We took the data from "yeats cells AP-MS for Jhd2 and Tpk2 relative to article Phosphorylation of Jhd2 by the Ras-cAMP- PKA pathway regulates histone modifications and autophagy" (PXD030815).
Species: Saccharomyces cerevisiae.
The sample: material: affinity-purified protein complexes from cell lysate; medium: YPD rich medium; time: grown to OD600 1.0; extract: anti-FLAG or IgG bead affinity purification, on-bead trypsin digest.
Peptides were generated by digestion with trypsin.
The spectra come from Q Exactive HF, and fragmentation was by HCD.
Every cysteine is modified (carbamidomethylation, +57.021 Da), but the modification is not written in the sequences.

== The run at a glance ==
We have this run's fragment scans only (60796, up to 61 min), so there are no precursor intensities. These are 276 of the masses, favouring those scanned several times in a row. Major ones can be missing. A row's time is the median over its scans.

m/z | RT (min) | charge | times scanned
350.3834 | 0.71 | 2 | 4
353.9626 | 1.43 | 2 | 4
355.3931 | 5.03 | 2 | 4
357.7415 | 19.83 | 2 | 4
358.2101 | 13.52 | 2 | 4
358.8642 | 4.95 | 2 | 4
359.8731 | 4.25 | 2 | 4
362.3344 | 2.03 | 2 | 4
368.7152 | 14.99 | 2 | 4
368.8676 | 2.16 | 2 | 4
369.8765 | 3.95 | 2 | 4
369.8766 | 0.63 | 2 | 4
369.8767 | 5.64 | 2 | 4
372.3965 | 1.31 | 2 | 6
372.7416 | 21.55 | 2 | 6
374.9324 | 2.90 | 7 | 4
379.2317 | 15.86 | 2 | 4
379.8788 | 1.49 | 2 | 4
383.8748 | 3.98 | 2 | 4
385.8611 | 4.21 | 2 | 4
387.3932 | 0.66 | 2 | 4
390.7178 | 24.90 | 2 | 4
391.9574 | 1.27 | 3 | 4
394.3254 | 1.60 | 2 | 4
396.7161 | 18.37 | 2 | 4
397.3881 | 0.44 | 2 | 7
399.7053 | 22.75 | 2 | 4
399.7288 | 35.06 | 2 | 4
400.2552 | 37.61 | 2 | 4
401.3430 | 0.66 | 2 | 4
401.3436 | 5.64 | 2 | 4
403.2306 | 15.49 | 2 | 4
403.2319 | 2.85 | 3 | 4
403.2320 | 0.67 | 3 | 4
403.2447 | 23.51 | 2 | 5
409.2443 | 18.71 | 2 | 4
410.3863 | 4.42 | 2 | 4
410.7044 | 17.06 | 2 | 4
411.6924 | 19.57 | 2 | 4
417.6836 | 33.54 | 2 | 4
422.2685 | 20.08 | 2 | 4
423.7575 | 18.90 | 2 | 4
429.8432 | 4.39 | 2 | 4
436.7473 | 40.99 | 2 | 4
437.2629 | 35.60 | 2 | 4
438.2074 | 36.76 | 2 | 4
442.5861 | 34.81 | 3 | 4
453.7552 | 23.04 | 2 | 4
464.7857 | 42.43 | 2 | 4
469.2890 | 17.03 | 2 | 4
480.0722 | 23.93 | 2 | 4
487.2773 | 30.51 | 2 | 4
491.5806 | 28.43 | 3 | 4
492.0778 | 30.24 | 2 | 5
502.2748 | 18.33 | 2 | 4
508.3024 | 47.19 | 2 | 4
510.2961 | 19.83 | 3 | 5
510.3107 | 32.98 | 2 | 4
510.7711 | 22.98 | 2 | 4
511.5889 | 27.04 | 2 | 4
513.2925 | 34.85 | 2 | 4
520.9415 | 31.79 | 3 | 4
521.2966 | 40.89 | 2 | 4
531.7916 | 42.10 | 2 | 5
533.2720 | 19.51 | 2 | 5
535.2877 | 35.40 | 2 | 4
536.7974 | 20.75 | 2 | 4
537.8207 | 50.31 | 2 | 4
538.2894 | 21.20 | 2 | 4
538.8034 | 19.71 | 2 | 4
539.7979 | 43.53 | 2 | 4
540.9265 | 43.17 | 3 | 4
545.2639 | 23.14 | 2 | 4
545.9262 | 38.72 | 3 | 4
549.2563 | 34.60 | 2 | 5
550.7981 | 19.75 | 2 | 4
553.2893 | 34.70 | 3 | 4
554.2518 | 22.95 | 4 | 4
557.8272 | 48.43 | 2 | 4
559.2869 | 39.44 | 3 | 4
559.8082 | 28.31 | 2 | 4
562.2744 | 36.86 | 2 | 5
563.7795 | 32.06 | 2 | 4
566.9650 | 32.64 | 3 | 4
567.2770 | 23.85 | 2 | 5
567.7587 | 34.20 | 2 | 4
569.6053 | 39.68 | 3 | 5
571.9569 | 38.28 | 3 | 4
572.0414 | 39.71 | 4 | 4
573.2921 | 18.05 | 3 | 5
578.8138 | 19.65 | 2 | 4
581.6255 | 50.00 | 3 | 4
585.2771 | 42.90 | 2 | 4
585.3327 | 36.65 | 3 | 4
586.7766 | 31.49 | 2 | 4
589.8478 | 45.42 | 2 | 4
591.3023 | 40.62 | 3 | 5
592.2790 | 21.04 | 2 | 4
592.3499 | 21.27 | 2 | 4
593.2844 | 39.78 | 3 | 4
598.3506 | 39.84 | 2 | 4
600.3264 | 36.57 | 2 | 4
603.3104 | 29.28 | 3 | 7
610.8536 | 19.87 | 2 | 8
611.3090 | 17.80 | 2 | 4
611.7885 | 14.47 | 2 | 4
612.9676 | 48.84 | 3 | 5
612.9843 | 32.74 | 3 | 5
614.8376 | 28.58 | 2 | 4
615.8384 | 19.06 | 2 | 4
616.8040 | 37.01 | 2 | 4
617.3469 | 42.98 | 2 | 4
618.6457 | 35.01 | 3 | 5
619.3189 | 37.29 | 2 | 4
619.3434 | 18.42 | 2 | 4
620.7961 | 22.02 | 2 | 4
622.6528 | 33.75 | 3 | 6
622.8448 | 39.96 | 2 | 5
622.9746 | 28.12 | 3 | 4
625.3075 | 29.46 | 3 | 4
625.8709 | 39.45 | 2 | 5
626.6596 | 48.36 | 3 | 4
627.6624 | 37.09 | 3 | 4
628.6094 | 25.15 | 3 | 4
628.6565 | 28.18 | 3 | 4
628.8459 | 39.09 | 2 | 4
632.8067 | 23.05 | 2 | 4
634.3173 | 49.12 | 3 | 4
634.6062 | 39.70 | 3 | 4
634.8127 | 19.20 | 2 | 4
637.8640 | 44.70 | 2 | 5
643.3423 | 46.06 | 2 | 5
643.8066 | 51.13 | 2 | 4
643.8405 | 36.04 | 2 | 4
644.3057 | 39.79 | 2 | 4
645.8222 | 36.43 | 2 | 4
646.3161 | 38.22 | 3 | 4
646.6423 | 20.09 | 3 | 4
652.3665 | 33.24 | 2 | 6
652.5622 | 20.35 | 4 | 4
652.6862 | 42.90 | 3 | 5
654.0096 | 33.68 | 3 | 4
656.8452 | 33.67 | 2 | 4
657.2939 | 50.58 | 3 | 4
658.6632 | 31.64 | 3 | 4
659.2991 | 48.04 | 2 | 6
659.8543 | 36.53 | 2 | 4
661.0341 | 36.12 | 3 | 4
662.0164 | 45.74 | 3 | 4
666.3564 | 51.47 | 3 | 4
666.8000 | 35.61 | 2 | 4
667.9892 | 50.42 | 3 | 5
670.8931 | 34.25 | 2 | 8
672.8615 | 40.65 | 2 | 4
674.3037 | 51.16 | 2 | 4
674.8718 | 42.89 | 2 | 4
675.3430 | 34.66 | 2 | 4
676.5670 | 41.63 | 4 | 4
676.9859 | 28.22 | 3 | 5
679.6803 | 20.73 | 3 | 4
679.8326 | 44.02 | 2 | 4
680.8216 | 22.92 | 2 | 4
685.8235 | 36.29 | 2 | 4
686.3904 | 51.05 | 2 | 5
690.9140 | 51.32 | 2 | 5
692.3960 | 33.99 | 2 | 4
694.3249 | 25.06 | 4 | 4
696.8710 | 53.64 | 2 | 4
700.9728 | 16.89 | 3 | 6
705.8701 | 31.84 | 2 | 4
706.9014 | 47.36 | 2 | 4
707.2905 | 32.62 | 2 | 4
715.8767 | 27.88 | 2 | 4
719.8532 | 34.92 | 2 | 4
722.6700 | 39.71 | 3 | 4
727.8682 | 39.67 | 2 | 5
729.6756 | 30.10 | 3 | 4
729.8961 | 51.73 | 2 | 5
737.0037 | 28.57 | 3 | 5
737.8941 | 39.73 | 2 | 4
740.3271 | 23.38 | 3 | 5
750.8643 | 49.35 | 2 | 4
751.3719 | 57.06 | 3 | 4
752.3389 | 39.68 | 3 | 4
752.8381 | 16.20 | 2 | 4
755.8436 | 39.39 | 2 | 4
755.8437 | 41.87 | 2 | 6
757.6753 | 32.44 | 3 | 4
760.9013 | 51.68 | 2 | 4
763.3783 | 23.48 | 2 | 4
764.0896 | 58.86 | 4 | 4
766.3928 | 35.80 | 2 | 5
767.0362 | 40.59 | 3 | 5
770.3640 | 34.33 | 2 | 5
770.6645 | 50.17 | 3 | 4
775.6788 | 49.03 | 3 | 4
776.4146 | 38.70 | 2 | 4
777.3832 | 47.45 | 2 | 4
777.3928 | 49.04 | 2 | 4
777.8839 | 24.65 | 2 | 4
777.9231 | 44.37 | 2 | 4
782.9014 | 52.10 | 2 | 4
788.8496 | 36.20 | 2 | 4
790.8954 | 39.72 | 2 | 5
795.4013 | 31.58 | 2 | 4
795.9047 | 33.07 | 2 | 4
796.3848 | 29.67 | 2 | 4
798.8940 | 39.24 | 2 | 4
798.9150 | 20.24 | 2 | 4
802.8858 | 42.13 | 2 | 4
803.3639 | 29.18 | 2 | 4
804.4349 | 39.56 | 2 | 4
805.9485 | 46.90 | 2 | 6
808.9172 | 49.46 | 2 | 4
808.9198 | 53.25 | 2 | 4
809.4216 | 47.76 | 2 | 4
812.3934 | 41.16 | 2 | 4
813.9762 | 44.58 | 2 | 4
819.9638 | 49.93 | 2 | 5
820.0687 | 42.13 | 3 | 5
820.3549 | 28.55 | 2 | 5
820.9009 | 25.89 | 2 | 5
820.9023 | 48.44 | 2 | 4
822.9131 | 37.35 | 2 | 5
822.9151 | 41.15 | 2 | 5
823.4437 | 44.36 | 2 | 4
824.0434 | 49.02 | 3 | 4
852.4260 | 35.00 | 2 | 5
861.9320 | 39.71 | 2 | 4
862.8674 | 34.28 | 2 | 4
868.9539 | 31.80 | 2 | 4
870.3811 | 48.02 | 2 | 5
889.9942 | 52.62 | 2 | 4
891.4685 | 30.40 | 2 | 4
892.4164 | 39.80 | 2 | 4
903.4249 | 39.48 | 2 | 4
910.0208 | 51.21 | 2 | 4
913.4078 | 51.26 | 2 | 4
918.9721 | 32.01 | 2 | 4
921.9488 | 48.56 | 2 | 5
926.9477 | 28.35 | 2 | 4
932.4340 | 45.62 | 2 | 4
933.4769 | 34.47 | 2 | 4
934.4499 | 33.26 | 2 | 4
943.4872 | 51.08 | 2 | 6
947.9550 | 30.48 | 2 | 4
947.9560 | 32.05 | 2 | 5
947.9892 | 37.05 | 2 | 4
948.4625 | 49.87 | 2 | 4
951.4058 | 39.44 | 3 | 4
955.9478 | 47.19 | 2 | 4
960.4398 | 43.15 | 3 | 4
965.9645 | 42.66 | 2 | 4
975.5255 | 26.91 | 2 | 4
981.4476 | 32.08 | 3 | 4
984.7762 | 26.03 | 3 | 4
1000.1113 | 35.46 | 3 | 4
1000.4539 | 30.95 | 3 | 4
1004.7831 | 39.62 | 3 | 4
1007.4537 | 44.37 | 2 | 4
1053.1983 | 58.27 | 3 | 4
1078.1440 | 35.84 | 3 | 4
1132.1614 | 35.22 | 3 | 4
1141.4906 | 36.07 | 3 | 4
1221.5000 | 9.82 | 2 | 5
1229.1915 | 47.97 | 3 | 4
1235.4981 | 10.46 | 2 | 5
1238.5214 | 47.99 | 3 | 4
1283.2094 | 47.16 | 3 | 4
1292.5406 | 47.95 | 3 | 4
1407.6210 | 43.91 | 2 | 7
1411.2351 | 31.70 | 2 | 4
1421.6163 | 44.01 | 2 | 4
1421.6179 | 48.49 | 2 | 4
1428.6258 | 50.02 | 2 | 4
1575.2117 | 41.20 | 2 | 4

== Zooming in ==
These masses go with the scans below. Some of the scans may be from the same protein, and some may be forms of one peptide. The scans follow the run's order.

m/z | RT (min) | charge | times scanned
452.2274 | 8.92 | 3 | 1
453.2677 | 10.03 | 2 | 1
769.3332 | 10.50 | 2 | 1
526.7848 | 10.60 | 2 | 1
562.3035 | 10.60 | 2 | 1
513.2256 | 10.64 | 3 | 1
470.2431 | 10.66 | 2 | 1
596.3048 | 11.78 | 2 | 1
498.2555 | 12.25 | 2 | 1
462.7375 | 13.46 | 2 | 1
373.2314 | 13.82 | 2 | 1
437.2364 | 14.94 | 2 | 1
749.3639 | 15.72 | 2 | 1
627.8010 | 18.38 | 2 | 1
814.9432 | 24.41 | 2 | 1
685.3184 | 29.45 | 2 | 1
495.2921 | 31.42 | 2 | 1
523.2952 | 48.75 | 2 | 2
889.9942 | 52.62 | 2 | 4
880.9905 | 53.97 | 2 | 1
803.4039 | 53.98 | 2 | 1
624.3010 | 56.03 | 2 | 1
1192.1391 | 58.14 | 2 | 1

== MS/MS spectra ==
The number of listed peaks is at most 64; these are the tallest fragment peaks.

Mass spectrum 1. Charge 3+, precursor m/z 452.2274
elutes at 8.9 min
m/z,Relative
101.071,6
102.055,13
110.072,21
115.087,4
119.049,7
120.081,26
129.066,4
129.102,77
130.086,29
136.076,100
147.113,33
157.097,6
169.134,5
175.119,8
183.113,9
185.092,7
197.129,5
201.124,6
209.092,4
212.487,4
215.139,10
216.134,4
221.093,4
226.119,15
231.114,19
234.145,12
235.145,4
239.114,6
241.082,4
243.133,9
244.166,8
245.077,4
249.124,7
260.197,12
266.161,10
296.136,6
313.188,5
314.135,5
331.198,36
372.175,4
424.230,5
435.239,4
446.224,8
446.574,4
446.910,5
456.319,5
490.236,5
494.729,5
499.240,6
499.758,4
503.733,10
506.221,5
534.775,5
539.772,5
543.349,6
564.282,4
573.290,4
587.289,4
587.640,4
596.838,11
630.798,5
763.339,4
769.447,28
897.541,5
Potential peptides:
1. EFNKFDKDPSK	0.99
From: Actin-related protein 3 (ARP3, P47117)
Annotation: a1 = 102.055 | F immonium = 120.081 | y1-H2O = 129.102 | y1-NH3 = 130.086 | y1 = 147.113 | y3-H2O++ = 157.097 | y2-H2O = 216.134 | y2 = 234.145 | a2 = 249.124 | y3-H2O = 313.188 | y3 = 331.198 | y4 = 446.224 | b8-H2O++ = 503.733 | internal-FDKD = 506.221 | b6-H2O = 763.339
Likely co-fragmented peptide: YGTHKPESPVLK/3 at m/z 452.58, with b2 = 221.093 | y2 = 260.197 | y4 = 456.319 | y5 = 543.349 | y7 = 769.447 | y8 = 897.541

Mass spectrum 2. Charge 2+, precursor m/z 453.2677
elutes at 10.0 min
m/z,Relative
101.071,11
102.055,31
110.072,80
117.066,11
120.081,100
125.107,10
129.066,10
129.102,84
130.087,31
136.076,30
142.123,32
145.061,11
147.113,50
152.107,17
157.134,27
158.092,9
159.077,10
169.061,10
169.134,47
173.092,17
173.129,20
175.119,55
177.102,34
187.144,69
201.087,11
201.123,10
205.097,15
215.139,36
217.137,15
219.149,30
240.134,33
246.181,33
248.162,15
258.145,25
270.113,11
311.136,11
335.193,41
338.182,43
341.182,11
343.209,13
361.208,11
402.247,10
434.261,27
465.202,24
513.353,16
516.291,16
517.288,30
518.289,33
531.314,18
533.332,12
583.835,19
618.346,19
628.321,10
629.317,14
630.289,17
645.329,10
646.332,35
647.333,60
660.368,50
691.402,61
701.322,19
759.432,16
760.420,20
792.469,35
Potential peptides:
1. LTGTVVSTK	0.99
From: Small ribosomal subunit protein uS17A (RPS11A, P0CX47)
Annotation: y1-H2O = 129.102 | y1-NH3 = 130.087 | y1 = 147.113 | a2 = 187.144 | b2 = 215.139 | internal-GTV-H2O = 240.134 | y2 = 248.162 | internal-GTV = 258.145 | y3 = 335.193 | y4 = 434.261 | y5 = 533.332 | y7 = 691.402 | b8 = 759.432

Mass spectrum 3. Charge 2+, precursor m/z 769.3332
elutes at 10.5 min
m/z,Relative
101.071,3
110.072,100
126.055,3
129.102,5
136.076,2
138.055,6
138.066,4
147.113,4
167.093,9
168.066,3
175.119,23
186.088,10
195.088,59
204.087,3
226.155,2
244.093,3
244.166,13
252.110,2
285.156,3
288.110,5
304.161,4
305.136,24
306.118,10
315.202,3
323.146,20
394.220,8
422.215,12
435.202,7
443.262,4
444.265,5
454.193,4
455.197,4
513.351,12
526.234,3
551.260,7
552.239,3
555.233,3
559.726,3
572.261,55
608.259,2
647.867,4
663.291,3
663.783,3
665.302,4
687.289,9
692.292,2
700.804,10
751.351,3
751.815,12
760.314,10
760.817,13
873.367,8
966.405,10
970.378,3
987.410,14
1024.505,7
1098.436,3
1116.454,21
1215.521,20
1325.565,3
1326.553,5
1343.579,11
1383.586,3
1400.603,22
Potential peptides:
1. HGQVENWDHMER	0.99
From: Actin-related protein 3 (ARP3, P47117)
Annotation: Q immonium = 101.071 | H immonium = 110.072 | a2 = 167.093 | y1 = 175.119 | internal-GQ = 186.088 | b2 = 195.088 | internal-EN = 244.093 | internal-GQV = 285.156 | y2 = 304.161 | b3-H2O = 305.136 | b3-NH3 = 306.118 | b3 = 323.146 | a4 = 394.220 | b4 = 422.215 | y3 = 435.202 | b5 = 551.260 | b9++ = 552.239 | y4-NH3 = 555.233 | y4 = 572.261 | y9++ = 608.259 | y10-H2O++ = 663.291 | y10-NH3++ = 663.783 | b6 = 665.302 | y5 = 687.289 | y11-NH3++ = 692.292 | y11++ = 700.804 | precursor-NH3++ = 760.817 | y6 = 873.367 | b8 = 966.405 | y7-NH3 = 970.378 | y7 = 987.410 | y8-H2O = 1098.436 | y8 = 1116.454 | y9 = 1215.521 | y10-H2O = 1325.565 | y10-NH3 = 1326.553 | y10 = 1343.579 | y11-NH3 = 1383.586 | y11 = 1400.603

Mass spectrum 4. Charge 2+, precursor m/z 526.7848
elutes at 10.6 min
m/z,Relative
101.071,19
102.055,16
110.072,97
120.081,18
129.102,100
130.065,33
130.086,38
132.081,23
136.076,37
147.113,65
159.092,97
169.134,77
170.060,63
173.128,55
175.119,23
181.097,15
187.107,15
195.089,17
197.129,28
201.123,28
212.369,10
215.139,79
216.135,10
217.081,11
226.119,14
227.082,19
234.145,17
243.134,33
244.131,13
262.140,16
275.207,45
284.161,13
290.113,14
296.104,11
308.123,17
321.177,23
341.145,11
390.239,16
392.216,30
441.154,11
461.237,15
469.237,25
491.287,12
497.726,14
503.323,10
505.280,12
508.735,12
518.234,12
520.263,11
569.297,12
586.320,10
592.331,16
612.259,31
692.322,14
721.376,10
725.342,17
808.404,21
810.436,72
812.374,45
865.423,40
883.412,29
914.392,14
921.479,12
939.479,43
Potential peptides:
1. IEGSYIDKK	0.99
From: Small ribosomal subunit protein uS17A (RPS11A, P0CX47)
Annotation: E immonium = 102.055 | y1-H2O = 129.102 | y1-NH3 = 130.086 | Y immonium = 136.076 | y1 = 147.113 | a2 = 215.139 | b2 = 243.134 | y2 = 275.207 | internal-GSY-H2O = 290.113 | internal-GSY = 308.123 | y8-H2O++ = 461.237 | y4 = 503.323 | y7 = 810.436 | y8 = 939.479

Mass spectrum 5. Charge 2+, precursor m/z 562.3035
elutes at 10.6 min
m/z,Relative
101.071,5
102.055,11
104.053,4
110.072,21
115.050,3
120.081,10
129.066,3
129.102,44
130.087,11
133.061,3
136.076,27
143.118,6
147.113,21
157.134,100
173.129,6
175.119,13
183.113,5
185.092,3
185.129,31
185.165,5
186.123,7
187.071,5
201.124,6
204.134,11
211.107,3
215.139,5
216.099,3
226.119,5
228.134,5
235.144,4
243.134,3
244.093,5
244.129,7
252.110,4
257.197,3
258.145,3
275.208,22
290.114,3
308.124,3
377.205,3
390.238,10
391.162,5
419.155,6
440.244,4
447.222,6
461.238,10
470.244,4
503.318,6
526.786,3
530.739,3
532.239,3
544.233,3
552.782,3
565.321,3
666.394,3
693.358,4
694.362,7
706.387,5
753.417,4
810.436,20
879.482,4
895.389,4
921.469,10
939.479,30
Against scan 4, the neutral mass is about 71.04 Da heavier. The peaks in common include that scan's y1, y2, y4, y7 and y8.
Potential peptides:
1. AIEGSYIDKK	0.99
From: Small ribosomal subunit protein uS17A (RPS11A, P0CX47)
Annotation: E immonium = 102.055 | y1-H2O = 129.102 | y1-NH3 = 130.087 | Y immonium = 136.076 | y1 = 147.113 | a2 = 157.134 | b2 = 185.129 | internal-EG = 187.071 | internal-IE-CO = 215.139 | internal-IE = 243.134 | internal-DK = 244.129 | y2-H2O = 257.197 | y2 = 275.208 | internal-GSY-H2O = 290.114 | internal-GSY = 308.124 | y6++ = 377.205 | y3 = 390.238 | y8-H2O++ = 461.238 | y8++ = 470.244 | y4 = 503.318 | y9++ = 526.786 | y6 = 753.417 | y7 = 810.436 | y8-H2O = 921.469 | y8 = 939.479

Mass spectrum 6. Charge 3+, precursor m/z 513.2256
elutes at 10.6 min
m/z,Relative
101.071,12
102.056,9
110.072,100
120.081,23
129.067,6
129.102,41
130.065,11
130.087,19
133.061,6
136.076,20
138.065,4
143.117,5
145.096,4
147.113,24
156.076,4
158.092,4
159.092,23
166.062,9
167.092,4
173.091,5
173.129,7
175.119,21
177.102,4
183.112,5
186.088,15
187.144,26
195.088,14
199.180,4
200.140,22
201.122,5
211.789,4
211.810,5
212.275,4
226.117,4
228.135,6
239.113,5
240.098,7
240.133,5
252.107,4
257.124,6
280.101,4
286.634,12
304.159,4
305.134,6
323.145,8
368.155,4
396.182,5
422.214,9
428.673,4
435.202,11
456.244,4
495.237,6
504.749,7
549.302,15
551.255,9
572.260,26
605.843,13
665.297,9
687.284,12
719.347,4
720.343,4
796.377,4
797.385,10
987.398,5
Same neutral mass as scan 3, in a different charge state and at about the same time. Shared peaks include scan 3's b5, b6, y1, y2, y3, y4, y5 and y7.
Potential peptides:
1. HGQVENWDHMER	0.99
From: Actin-related protein 3 (ARP3, P47117)
Annotation: Q immonium = 101.071 | E immonium = 102.056 | H immonium = 110.072 | y1-NH3 = 158.092 | W immonium = 159.092 | a2 = 167.092 | y1 = 175.119 | internal-GQ = 186.088 | b2 = 195.088 | internal-QV-CO = 200.140 | internal-QV = 228.135 | y4++ = 286.634 | y2 = 304.159 | b3-H2O = 305.134 | b3 = 323.145 | b4 = 422.214 | y6-NH3++ = 428.673 | y3 = 435.202 | b5 = 551.255 | y4 = 572.260 | b6 = 665.297 | y5 = 687.284 | y7 = 987.398

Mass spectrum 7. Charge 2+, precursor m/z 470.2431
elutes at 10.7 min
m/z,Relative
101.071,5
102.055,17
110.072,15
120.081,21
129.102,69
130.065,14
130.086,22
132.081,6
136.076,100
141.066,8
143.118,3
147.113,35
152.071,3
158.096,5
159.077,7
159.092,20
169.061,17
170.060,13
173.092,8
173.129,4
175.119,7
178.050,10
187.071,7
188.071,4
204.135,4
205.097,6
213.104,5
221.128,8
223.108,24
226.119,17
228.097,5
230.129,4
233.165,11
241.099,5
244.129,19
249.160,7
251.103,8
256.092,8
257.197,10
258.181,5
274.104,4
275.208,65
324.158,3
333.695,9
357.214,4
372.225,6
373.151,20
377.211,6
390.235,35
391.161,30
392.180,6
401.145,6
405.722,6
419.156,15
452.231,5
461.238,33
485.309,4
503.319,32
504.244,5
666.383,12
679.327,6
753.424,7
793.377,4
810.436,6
Compared with scan 4, this peptide measures about 113.08 Da lighter. The peaks in common include scan 4's y1, y2, y4 and y7.
Potential peptides:
1. EGSYIDKK	0.99
From: Small ribosomal subunit protein uS17A (RPS11A, P0CX47)
Annotation: a1 = 102.055 | y1-H2O = 129.102 | y1-NH3 = 130.086 | Y immonium = 136.076 | y1 = 147.113 | a2 = 159.077 | b2-H2O = 169.061 | b2 = 187.071 | internal-SY-CO = 223.108 | internal-DK = 244.129 | internal-SY = 251.103 | b3-H2O = 256.092 | y2-H2O = 257.197 | y2-NH3 = 258.181 | b3 = 274.104 | y2 = 275.208 | y5++ = 333.695 | internal-IDK = 357.214 | y3-H2O = 372.225 | y6++ = 377.211 | y3 = 390.235 | internal-YID = 392.180 | y7++ = 405.722 | b4-H2O = 419.156 | precursor-H2O++ = 461.238 | y4-H2O = 485.309 | y4 = 503.319 | y5 = 666.383 | b7 = 793.377 | y7 = 810.436

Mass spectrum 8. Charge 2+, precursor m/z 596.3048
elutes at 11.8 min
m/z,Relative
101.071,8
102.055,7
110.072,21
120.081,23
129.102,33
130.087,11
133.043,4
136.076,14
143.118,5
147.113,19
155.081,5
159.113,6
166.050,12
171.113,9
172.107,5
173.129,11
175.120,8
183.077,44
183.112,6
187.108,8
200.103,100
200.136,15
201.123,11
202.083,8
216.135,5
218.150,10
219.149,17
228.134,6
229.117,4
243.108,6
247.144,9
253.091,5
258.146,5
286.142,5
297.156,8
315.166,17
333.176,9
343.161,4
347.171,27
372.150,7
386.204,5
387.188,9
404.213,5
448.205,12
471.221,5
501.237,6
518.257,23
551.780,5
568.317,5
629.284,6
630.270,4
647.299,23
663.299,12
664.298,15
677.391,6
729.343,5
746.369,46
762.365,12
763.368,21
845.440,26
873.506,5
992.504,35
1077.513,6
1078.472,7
Potential peptides:
1. AQFVVENQEK	0.99
From: Actin-related protein 3 (ARP3, P47117)
Annotation: Q immonium = 101.071 | E immonium = 102.055 | F immonium = 120.081 | y1-H2O = 129.102 | y1-NH3 = 130.087 | y1 = 147.113 | a2 = 172.107 | b2-NH3 = 183.077 | b2 = 200.103 | internal-VE-CO = 201.123 | internal-FV-CO = 219.149 | internal-VE = 229.117 | internal-NQ = 243.108 | internal-FV = 247.144 | y2-H2O = 258.146 | internal-VEN = 343.161 | b3 = 347.171 | internal-ENQ = 372.150 | y3-H2O = 386.204 | y3-NH3 = 387.188 | y3 = 404.213 | internal-VENQ = 471.221 | y4 = 518.257 | y9-H2O++ = 551.780 | y5-H2O = 629.284 | y5-NH3 = 630.270 | y5 = 647.299 | y6-NH3 = 729.343 | y6 = 746.369 | y7 = 845.440 | y8 = 992.504

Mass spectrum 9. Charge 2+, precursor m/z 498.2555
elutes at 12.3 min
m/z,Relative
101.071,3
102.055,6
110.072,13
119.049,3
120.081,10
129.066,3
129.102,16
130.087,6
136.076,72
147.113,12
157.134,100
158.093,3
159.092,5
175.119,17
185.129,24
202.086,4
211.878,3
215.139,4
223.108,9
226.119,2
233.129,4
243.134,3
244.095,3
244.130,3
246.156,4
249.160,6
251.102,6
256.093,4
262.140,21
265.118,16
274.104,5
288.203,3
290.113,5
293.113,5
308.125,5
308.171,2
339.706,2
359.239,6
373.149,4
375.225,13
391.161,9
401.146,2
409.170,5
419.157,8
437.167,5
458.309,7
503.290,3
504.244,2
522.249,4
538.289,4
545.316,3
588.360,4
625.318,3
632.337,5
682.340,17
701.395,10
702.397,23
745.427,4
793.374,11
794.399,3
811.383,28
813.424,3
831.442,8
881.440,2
Against scan 5, the neutral mass is about 128.10 Da lighter. Recurring here: scan 5's b2 and y1. Moved by the same mass: scan 5's y3 to 262.140 (y2 here), y4 to 375.225 (y3 here), y6 to 625.318 (y5 here), y7 to 682.340 (y6 here), y8 to 811.383 (y7 here).
Potential peptides:
1. AIEGSYIDK	0.99
From: Small ribosomal subunit protein uS17A (RPS11A, P0CX47)
Annotation: E immonium = 102.055 | y1-H2O = 129.102 | y1-NH3 = 130.087 | Y immonium = 136.076 | y1 = 147.113 | a2 = 157.134 | b2 = 185.129 | internal-IE-CO = 215.139 | internal-SY-CO = 223.108 | internal-IE = 243.134 | y2-H2O = 244.130 | internal-SY = 251.102 | internal-EGS-H2O = 256.093 | y2 = 262.140 | internal-EGS = 274.104 | internal-GSY-H2O = 290.113 | internal-GSY = 308.125 | y3 = 375.225 | internal-EGSY = 437.167 | y4 = 538.289 | y5 = 625.318 | y6 = 682.340 | y7-H2O = 793.374 | y7 = 811.383

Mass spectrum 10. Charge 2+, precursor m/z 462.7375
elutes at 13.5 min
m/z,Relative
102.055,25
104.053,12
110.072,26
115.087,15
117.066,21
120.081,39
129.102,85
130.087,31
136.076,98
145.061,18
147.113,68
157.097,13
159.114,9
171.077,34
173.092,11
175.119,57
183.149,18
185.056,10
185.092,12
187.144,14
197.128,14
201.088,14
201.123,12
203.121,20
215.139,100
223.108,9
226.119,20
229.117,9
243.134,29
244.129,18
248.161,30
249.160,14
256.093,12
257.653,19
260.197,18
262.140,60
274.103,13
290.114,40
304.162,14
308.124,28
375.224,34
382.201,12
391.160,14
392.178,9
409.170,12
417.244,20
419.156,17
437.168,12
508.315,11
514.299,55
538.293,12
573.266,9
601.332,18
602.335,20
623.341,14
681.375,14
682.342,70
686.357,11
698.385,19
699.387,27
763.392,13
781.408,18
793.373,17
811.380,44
Relative to scan 9, this peptide measures about 71.04 Da lighter. Recurring here: that scan's y1, y2, y3, y4, y6 and y7.
Potential peptides:
1. IEGSYIDK	0.99
From: Small ribosomal subunit protein uS17A (RPS11A, P0CX47)
Annotation: E immonium = 102.055 | y1-H2O = 129.102 | y1-NH3 = 130.087 | Y immonium = 136.076 | y1 = 147.113 | a2 = 215.139 | b2 = 243.134 | y2-H2O = 244.129 | internal-EGS-H2O = 256.093 | y2 = 262.140 | internal-EGS = 274.103 | internal-GSY-H2O = 290.114 | y5-H2O++ = 304.162 | internal-GSY = 308.124 | y3 = 375.224 | internal-EGSY = 437.168 | y4 = 538.293 | y6 = 682.342 | y7-H2O = 793.373 | y7 = 811.380

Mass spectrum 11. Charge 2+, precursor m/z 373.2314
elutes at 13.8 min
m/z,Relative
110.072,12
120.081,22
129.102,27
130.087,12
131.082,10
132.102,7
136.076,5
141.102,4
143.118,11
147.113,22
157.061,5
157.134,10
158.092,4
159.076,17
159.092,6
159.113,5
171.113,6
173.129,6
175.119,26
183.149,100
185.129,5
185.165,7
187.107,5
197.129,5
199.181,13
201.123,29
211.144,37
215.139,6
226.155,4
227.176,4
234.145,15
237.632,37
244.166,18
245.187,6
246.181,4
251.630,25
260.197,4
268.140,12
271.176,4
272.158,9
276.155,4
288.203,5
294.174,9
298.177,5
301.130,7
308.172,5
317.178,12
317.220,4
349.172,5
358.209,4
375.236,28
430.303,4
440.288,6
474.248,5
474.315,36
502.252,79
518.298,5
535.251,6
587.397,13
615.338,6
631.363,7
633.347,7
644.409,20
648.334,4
Potential peptides:
1. TGLVSIR	0.99
From: Small ribosomal subunit protein uS17A (RPS11A, P0CX47)
Annotation: a2 = 131.082 | y1-NH3 = 158.092 | b2 = 159.076 | y1 = 175.119 | a3 = 244.166 | y2-NH3 = 271.176 | b3 = 272.158 | y2 = 288.203 | y3-NH3 = 358.209 | y3 = 375.236 | y6 = 644.409

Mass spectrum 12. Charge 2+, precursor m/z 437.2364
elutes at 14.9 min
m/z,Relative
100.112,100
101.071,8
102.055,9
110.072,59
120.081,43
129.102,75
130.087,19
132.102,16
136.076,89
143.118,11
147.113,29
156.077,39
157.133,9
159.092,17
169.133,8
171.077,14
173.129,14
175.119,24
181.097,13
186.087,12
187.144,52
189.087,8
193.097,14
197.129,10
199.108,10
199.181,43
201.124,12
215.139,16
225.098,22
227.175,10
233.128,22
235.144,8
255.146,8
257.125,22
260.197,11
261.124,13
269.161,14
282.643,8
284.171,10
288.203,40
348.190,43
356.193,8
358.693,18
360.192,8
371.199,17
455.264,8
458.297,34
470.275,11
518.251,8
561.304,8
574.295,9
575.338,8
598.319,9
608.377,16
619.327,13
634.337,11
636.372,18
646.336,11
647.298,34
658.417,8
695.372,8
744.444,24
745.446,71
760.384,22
Potential peptides:
1. ILEDDLR	0.45
2. LLEDDLR	0.45
Leucine and isoleucine cannot be told apart here.
From: Uncharacterized protein YNL050C (YNL050C, P53952) (or a close relative)
Annotation for the leading candidate: E immonium = 102.055 | y1 = 175.119 | a2 = 199.181 | b2 = 227.175 | y2 = 288.203 | y4 = 518.251 | y5 = 647.298 | y6 = 760.384

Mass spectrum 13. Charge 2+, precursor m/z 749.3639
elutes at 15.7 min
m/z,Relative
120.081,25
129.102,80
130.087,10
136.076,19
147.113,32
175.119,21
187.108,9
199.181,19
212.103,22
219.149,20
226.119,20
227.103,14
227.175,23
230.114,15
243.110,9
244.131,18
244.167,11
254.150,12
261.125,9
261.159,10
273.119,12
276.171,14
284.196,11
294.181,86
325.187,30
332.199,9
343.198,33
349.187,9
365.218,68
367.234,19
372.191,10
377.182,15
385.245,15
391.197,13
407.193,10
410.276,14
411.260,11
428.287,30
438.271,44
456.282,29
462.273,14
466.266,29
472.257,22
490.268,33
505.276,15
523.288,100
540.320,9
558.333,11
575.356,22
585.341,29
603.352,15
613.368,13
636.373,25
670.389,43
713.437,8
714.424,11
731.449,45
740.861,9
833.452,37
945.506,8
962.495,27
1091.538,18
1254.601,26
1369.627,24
Potential peptides:
1. KDYEEYGPEIVR	0.99
From: Actin-related protein 3 (ARP3, P47117)
Annotation: Y immonium = 136.076 | y1 = 175.119 | b2-H2O = 226.119 | b2-NH3 = 227.103 | b2 = 244.131 | b3 = 407.193 | y5 = 613.368 | y6 = 670.389 | y7 = 833.452 | y8 = 962.495 | y9 = 1091.538 | y10 = 1254.601 | y11 = 1369.627

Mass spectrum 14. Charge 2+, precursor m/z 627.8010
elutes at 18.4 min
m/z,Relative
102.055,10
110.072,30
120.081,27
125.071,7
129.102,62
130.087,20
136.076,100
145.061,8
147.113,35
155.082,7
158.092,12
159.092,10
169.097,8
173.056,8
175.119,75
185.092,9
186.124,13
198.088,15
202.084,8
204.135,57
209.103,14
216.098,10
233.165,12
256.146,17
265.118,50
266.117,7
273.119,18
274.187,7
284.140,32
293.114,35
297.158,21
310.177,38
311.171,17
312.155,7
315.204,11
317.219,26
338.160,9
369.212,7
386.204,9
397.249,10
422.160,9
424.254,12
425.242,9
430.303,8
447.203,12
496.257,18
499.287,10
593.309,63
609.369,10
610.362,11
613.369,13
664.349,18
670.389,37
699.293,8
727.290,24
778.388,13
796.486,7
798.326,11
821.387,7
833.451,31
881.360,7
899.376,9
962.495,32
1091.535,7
Against scan 13, this peptide measures about 243.13 Da lighter. Shared peaks include scan 13's y1, y5, y6, y7, y8 and y9.
Potential peptides:
1. YEEYGPEIVR	0.99
From: Actin-related protein 3 (ARP3, P47117)
Annotation: E immonium = 102.055 | Y immonium = 136.076 | y1-NH3 = 158.092 | y1 = 175.119 | a2 = 265.118 | y2 = 274.187 | b2 = 293.114 | b3 = 422.160 | y4-NH3 = 499.287 | y5 = 613.369 | y6 = 670.389 | y7 = 833.451 | y8 = 962.495 | y9 = 1091.535

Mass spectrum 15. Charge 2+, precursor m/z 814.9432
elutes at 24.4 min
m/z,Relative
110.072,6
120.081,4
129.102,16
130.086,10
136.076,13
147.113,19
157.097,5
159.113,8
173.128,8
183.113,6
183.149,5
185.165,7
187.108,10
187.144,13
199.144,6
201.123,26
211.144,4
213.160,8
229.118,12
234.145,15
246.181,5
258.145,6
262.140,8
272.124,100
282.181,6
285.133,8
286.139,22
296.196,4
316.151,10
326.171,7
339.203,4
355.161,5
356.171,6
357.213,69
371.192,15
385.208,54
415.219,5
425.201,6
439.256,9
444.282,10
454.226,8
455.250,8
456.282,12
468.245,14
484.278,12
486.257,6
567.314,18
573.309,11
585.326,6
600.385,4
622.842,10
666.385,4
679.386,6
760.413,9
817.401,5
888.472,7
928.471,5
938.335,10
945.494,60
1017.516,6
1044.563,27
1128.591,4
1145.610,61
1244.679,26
Potential peptides:
1. VGDIVTVGQCRPISK	0.99
From: Small ribosomal subunit protein uS17A (RPS11A, P0CX47)
Annotation: a2 = 129.102 | y1-NH3 = 130.086 | y1 = 147.113 | b2 = 157.097 | internal-VT-CO = 173.128 | internal-VT-H2O = 183.113 | internal-PI-CO = 183.149 | internal-IV-CO = 185.165 | internal-VT = 201.123 | internal-PI = 211.144 | internal-IV = 213.160 | internal-DI = 229.118 | y2 = 234.145 | internal-TVG = 258.145 | b3 = 272.124 | internal-GDI = 286.139 | a4 = 357.213 | b4 = 385.208 | y4 = 444.282 | a5 = 456.282 | b5 = 484.278 | b6-H2O = 567.314 | y10++ = 573.309 | b6 = 585.326 | y5 = 600.385 | y11++ = 622.842 | b7-H2O = 666.385 | y12++ = 679.386 | y6 = 760.413 | y7 = 888.472 | y8-NH3 = 928.471 | y8 = 945.494 | y9 = 1044.563 | y10-NH3 = 1128.591 | y10 = 1145.610 | y11 = 1244.679

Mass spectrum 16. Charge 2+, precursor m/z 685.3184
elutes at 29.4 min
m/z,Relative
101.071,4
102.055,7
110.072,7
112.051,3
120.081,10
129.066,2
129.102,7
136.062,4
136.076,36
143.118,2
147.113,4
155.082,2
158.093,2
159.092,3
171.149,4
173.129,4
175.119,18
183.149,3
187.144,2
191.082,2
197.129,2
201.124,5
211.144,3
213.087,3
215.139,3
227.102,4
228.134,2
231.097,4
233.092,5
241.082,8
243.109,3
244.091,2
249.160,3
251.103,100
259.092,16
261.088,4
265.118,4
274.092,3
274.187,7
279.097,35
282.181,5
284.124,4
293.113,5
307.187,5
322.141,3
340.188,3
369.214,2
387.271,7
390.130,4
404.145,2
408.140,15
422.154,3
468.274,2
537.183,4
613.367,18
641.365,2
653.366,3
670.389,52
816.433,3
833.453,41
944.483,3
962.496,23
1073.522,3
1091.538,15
Relative to scan 14, this peptide measures about 115.03 Da heavier. Shared peaks include scan 14's y1, y2, y5, y6, y7, y8 and y9. Shifted by that mass: that scan's b2 to 408.140 (b3 here), b3 to 537.183 (b4 here).
Potential peptides:
1. DYEEYGPEIVR	0.99
From: Actin-related protein 3 (ARP3, P47117)
Annotation: E immonium = 102.055 | Y immonium = 136.076 | internal-GP = 155.082 | y1-NH3 = 158.093 | y1 = 175.119 | internal-PE = 227.102 | internal-EE-CO = 231.097 | internal-EE-H2O = 241.082 | a2 = 251.103 | internal-EE = 259.092 | b2-H2O = 261.088 | internal-YE-CO = 265.118 | y2 = 274.187 | b2 = 279.097 | internal-GPE = 284.124 | internal-YE = 293.113 | y5++ = 307.187 | internal-PEI = 340.188 | y3 = 387.271 | b3-H2O = 390.130 | internal-YEE-H2O = 404.145 | b3 = 408.140 | internal-YEE = 422.154 | b4 = 537.183 | y5 = 613.367 | y6-NH3 = 653.366 | y6 = 670.389 | y7-NH3 = 816.433 | y7 = 833.453 | y8-H2O = 944.483 | y8 = 962.496 | y9-H2O = 1073.522 | y9 = 1091.538

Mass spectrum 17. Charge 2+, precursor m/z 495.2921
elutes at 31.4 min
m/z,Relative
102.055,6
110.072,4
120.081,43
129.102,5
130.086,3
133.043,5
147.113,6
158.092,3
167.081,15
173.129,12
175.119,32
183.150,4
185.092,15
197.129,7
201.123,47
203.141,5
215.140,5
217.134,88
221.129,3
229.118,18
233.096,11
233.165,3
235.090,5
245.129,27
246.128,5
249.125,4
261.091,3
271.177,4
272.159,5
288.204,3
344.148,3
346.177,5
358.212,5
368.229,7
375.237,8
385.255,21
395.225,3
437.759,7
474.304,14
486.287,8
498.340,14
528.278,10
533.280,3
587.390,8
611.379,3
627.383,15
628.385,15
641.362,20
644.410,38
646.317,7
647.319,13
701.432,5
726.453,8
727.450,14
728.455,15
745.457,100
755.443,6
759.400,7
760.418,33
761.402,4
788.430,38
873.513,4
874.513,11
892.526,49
Relative to scan 11, the neutral mass is about 244.12 Da heavier. The peaks in common include that scan's y1, y2, y3 and y6.
Potential peptides:
1. PFTGLVSIR	0.99
From: Small ribosomal subunit protein uS17A (RPS11A, P0CX47)
Annotation: F immonium = 120.081 | y1-NH3 = 158.092 | internal-SI-CO = 173.129 | y1 = 175.119 | internal-SI = 201.123 | a2 = 217.134 | internal-FT-CO = 221.129 | b2 = 245.129 | internal-FT = 249.125 | y2-NH3 = 271.177 | internal-TGL = 272.159 | y2 = 288.204 | b3 = 346.177 | y3-NH3 = 358.212 | y3 = 375.237 | y8-H2O++ = 437.759 | y4 = 474.304 | precursor-H2O++ = 486.287 | y5 = 587.390 | y6-NH3 = 627.383 | y6 = 644.410 | y7-H2O = 727.450 | y7 = 745.457 | y8-H2O = 874.513 | y8 = 892.526

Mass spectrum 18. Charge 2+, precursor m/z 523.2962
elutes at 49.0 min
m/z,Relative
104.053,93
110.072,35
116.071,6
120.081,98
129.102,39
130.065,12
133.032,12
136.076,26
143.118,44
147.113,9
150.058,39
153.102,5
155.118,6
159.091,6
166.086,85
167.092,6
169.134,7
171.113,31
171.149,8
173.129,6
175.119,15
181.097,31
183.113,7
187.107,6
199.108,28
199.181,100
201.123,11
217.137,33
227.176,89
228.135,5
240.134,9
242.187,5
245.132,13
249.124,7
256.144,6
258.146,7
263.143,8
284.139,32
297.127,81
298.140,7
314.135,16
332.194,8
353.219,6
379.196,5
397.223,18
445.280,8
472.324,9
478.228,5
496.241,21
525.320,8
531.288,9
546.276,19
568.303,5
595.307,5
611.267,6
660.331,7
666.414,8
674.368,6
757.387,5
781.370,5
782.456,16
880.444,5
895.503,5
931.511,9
Potential peptides: none found

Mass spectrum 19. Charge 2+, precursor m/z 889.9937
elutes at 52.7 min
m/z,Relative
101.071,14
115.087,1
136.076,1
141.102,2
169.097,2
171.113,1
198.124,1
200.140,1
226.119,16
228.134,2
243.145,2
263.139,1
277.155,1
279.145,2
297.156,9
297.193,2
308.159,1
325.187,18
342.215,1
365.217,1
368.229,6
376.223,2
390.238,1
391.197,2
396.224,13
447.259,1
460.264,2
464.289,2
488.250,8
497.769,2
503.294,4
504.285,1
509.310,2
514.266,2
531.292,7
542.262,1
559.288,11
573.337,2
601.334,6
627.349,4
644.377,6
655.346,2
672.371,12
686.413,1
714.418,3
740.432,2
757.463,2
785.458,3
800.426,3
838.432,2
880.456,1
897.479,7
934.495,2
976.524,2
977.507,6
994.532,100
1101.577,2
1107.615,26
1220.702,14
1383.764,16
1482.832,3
Potential peptides:
1. APQVYILPPPAEQLSR	0.99
Annotation: Q immonium = 101.071 | Y immonium = 136.076 | a2 = 141.102 | b2 = 169.097 | internal-PQ-CO = 198.124 | internal-QV-CO = 200.140 | internal-PQ = 226.119 | internal-QV = 228.134 | internal-VY = 263.139 | internal-YI = 277.155 | b3-H2O = 279.145 | b3 = 297.156 | internal-PQV = 325.187 | a4 = 368.229 | internal-VYI = 376.223 | internal-YIL = 390.238 | internal-QVY = 391.197 | b4 = 396.224 | internal-PQVY = 488.250 | y9++ = 497.769 | y4 = 503.294 | internal-QVYI = 504.285 | a5 = 531.292 | b5-NH3 = 542.262 | b5 = 559.288 | internal-PQVYI = 601.334 | a6 = 644.377 | b6-NH3 = 655.346 | b6 = 672.371 | internal-PQVYIL = 714.418 | a7 = 757.463 | b7 = 785.458 | y7 = 800.426 | y8-NH3 = 880.456 | y8 = 897.479 | y9-H2O = 976.524 | y9-NH3 = 977.507 | y9 = 994.532 | y10 = 1107.615 | y11 = 1220.702 | y12 = 1383.764 | y13 = 1482.832

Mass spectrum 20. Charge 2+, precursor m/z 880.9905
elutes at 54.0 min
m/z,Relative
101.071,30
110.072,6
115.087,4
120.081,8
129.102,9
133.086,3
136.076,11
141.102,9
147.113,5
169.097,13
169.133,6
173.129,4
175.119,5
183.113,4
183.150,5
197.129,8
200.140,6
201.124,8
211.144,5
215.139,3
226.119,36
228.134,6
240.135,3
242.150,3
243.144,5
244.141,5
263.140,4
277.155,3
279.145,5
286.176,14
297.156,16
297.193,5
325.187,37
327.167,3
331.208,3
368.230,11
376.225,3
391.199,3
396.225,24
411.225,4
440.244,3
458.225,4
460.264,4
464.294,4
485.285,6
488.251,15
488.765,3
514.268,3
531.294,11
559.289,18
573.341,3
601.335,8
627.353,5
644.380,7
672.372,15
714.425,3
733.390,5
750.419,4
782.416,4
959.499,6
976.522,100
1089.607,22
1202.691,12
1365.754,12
Relative to scan 19, the neutral mass is about 18.01 Da lighter. The peaks in common include scan 19's b2, b3, b4, b5 and b6. Shifted by that mass, divided by the ion's charge: that scan's y4 to 485.285, y7 to 782.416, y9 to 976.522, y9++ to 488.765, y10 to 1089.607.
Potential peptides:
1. APQVYILPPPAEQLS[Dehydrated]R	0.90
Annotation: Q immonium = 101.071 | Y immonium = 136.076 | a2 = 141.102 | b2 = 169.097 | y1 = 175.119 | internal-LS[Dehydrated] = 183.113 | internal-LP-CO = 183.150 | internal-QV-CO = 200.140 | internal-LP = 211.144 | internal-PQ = 226.119 | internal-QV = 228.134 | internal-QL = 242.150 | y2 = 244.141 | internal-VY = 263.140 | internal-YI = 277.155 | b3-H2O = 279.145 | b3 = 297.156 | internal-PQV = 325.187 | a4 = 368.230 | internal-VYI = 376.225 | internal-QVY = 391.199 | b4 = 396.225 | y4 = 485.285 | internal-PQVY = 488.251 | y9++ = 488.765 | a5 = 531.294 | b5 = 559.289 | internal-PQVYI = 601.335 | a6 = 644.380 | b6 = 672.372 | internal-PQVYIL = 714.425 | y7 = 782.416 | y9-NH3 = 959.499 | y9 = 976.522 | y10 = 1089.607 | y11 = 1202.691 | y12 = 1365.754

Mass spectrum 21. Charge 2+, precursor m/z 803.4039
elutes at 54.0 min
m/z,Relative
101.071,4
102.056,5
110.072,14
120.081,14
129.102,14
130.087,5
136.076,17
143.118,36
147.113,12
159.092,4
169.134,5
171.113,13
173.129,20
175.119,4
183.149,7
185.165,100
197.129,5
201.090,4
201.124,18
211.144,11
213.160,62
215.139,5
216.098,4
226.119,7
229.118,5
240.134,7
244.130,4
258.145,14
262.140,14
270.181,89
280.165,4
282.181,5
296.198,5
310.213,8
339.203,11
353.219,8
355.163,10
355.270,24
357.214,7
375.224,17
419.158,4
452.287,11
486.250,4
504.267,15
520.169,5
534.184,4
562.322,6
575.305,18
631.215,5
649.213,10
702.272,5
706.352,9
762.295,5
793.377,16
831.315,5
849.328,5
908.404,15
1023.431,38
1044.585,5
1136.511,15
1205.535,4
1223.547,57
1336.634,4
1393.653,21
Potential peptides:
1. LVGISIDDSMAEIDK	0.99
From: D-aminoacyl-tRNA deacylase (DTD1, Q07648)
Annotation: E immonium = 102.056 | y1-H2O = 129.102 | y1-NH3 = 130.087 | internal-GI-CO = 143.118 | y1 = 147.113 | internal-GI = 171.113 | internal-IS-CO = 173.129 | a2 = 185.165 | internal-IS = 201.124 | b2 = 213.160 | internal-ID = 229.118 | internal-GIS-H2O = 240.134 | y2-H2O = 244.130 | internal-GIS = 258.145 | y2 = 262.140 | b3 = 270.181 | y3-H2O = 357.214 | y3 = 375.224 | internal-SMAE = 419.158 | b5-H2O = 452.287 | y4 = 504.267 | y5 = 575.305 | y6 = 706.352 | y7 = 793.377 | y8 = 908.404 | y9 = 1023.431 | y10 = 1136.511 | y11-H2O = 1205.535 | y11 = 1223.547 | y12 = 1336.634 | y13 = 1393.653

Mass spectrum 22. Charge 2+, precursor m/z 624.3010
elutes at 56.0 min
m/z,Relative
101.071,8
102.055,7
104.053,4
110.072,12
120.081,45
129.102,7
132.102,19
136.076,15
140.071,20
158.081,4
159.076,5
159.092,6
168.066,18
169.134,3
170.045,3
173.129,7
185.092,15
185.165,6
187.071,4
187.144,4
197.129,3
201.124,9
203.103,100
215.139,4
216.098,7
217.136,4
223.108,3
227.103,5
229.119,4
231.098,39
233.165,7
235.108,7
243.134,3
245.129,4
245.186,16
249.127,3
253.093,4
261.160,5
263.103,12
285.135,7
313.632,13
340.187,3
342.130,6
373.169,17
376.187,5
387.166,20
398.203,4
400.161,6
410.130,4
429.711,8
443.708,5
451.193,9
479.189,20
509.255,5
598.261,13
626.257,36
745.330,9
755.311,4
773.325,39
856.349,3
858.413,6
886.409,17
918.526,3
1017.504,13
Potential peptides:
1. TEPEDHFFLL	0.40
From: Actin-related protein 3 (ARP3, P47117), if the peptide is right
Annotation: E immonium = 102.055 | H immonium = 110.072 | F immonium = 120.081 | y1 = 132.102 | a2 = 203.103 | b2 = 231.098 | y2 = 245.186 | internal-PED = 342.130 | internal-DHF = 400.161 | internal-PEDH = 479.189 | y8++ = 509.255 | internal-PEDHF = 626.257 | internal-PEDHFF = 773.325 | b7 = 856.349 | y8 = 1017.504

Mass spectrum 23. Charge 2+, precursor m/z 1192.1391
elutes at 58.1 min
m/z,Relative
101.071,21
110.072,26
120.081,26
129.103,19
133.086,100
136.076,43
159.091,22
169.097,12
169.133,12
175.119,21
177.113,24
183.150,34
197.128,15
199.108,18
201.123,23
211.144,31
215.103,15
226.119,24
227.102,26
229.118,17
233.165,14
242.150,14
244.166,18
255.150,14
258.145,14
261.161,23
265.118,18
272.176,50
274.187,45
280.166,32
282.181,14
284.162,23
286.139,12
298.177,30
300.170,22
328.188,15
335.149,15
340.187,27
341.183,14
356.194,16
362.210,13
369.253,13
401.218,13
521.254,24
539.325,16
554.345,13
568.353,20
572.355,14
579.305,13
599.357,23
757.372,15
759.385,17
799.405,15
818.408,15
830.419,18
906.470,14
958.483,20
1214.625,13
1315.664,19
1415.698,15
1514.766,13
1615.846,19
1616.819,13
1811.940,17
Potential peptides:
1. FLTPLPTVVDQTIQACPIDVR	0.99
From: Actin-related protein 3 (ARP3, P47117)
Annotation: Q immonium = 101.071 | F immonium = 120.081 | y1 = 175.119 | a2 = 233.165 | b2 = 261.161 | y2 = 274.187 | internal-PTV-H2O = 280.166 | internal-PTV = 298.177 | internal-IDV = 328.188 | b3 = 362.210 | b5 = 572.355 | y5 = 599.357 | y6 = 759.385 | y7 = 830.419 | y16++ = 906.470 | y8 = 958.483 | y12 = 1415.698 | y13 = 1514.766 | y16 = 1811.940

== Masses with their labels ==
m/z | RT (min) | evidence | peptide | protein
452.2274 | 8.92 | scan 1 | EFNKFDKDPSK | ARP3
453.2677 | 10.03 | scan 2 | LTGTVVSTK | RPS11A
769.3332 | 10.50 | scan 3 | HGQVENWDHMER | ARP3
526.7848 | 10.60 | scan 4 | IEGSYIDKK | RPS11A
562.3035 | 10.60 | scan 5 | AIEGSYIDKK | RPS11A
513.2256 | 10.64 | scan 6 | HGQVENWDHMER | ARP3
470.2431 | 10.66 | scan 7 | EGSYIDKK | RPS11A
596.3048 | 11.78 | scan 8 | AQFVVENQEK | ARP3
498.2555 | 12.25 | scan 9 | AIEGSYIDK | RPS11A
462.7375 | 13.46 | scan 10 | IEGSYIDK | RPS11A
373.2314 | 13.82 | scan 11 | TGLVSIR | RPS11A
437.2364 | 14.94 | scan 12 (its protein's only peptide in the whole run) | ILEDDLR (I or L uncertain) | YNL050C (or a close relative) (rests on one peptide)
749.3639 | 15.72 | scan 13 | KDYEEYGPEIVR | ARP3
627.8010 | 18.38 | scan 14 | YEEYGPEIVR | ARP3
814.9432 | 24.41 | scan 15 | VGDIVTVGQCRPISK | RPS11A
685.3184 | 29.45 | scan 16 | DYEEYGPEIVR | ARP3
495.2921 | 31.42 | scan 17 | PFTGLVSIR | RPS11A
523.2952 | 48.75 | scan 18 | not assigned | -
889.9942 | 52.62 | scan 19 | APQVYILPPPAEQLSR | -
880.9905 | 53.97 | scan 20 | APQVYILPPPAEQLS[Dehydrated]R | -
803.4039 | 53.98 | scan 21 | LVGISIDDSMAEIDK | DTD1
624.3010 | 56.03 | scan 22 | TEPEDHFFLL (only a guess) | ARP3, if the peptide is right
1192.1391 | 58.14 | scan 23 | FLTPLPTVVDQTIQACPIDVR | ARP3

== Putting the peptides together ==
- Scans 1, 3, 6, 8, 13, 14, 16 and 23: 7 peptides of Actin-related protein 3 (ARP3, P47117). These scans cover residues 118-129, 276-286, 288-297, 326-346 and 430-441 of its 449 residues. Scan 22 may belong here too.
- Scans 2, 4, 5, 7, 9, 10, 11, 15 and 17: 9 peptides of Small ribosomal subunit protein uS17A (RPS11A, P0CX47). These scans cover residues 48-57, 59-67, 71-79 and 119-133 of its 156 residues.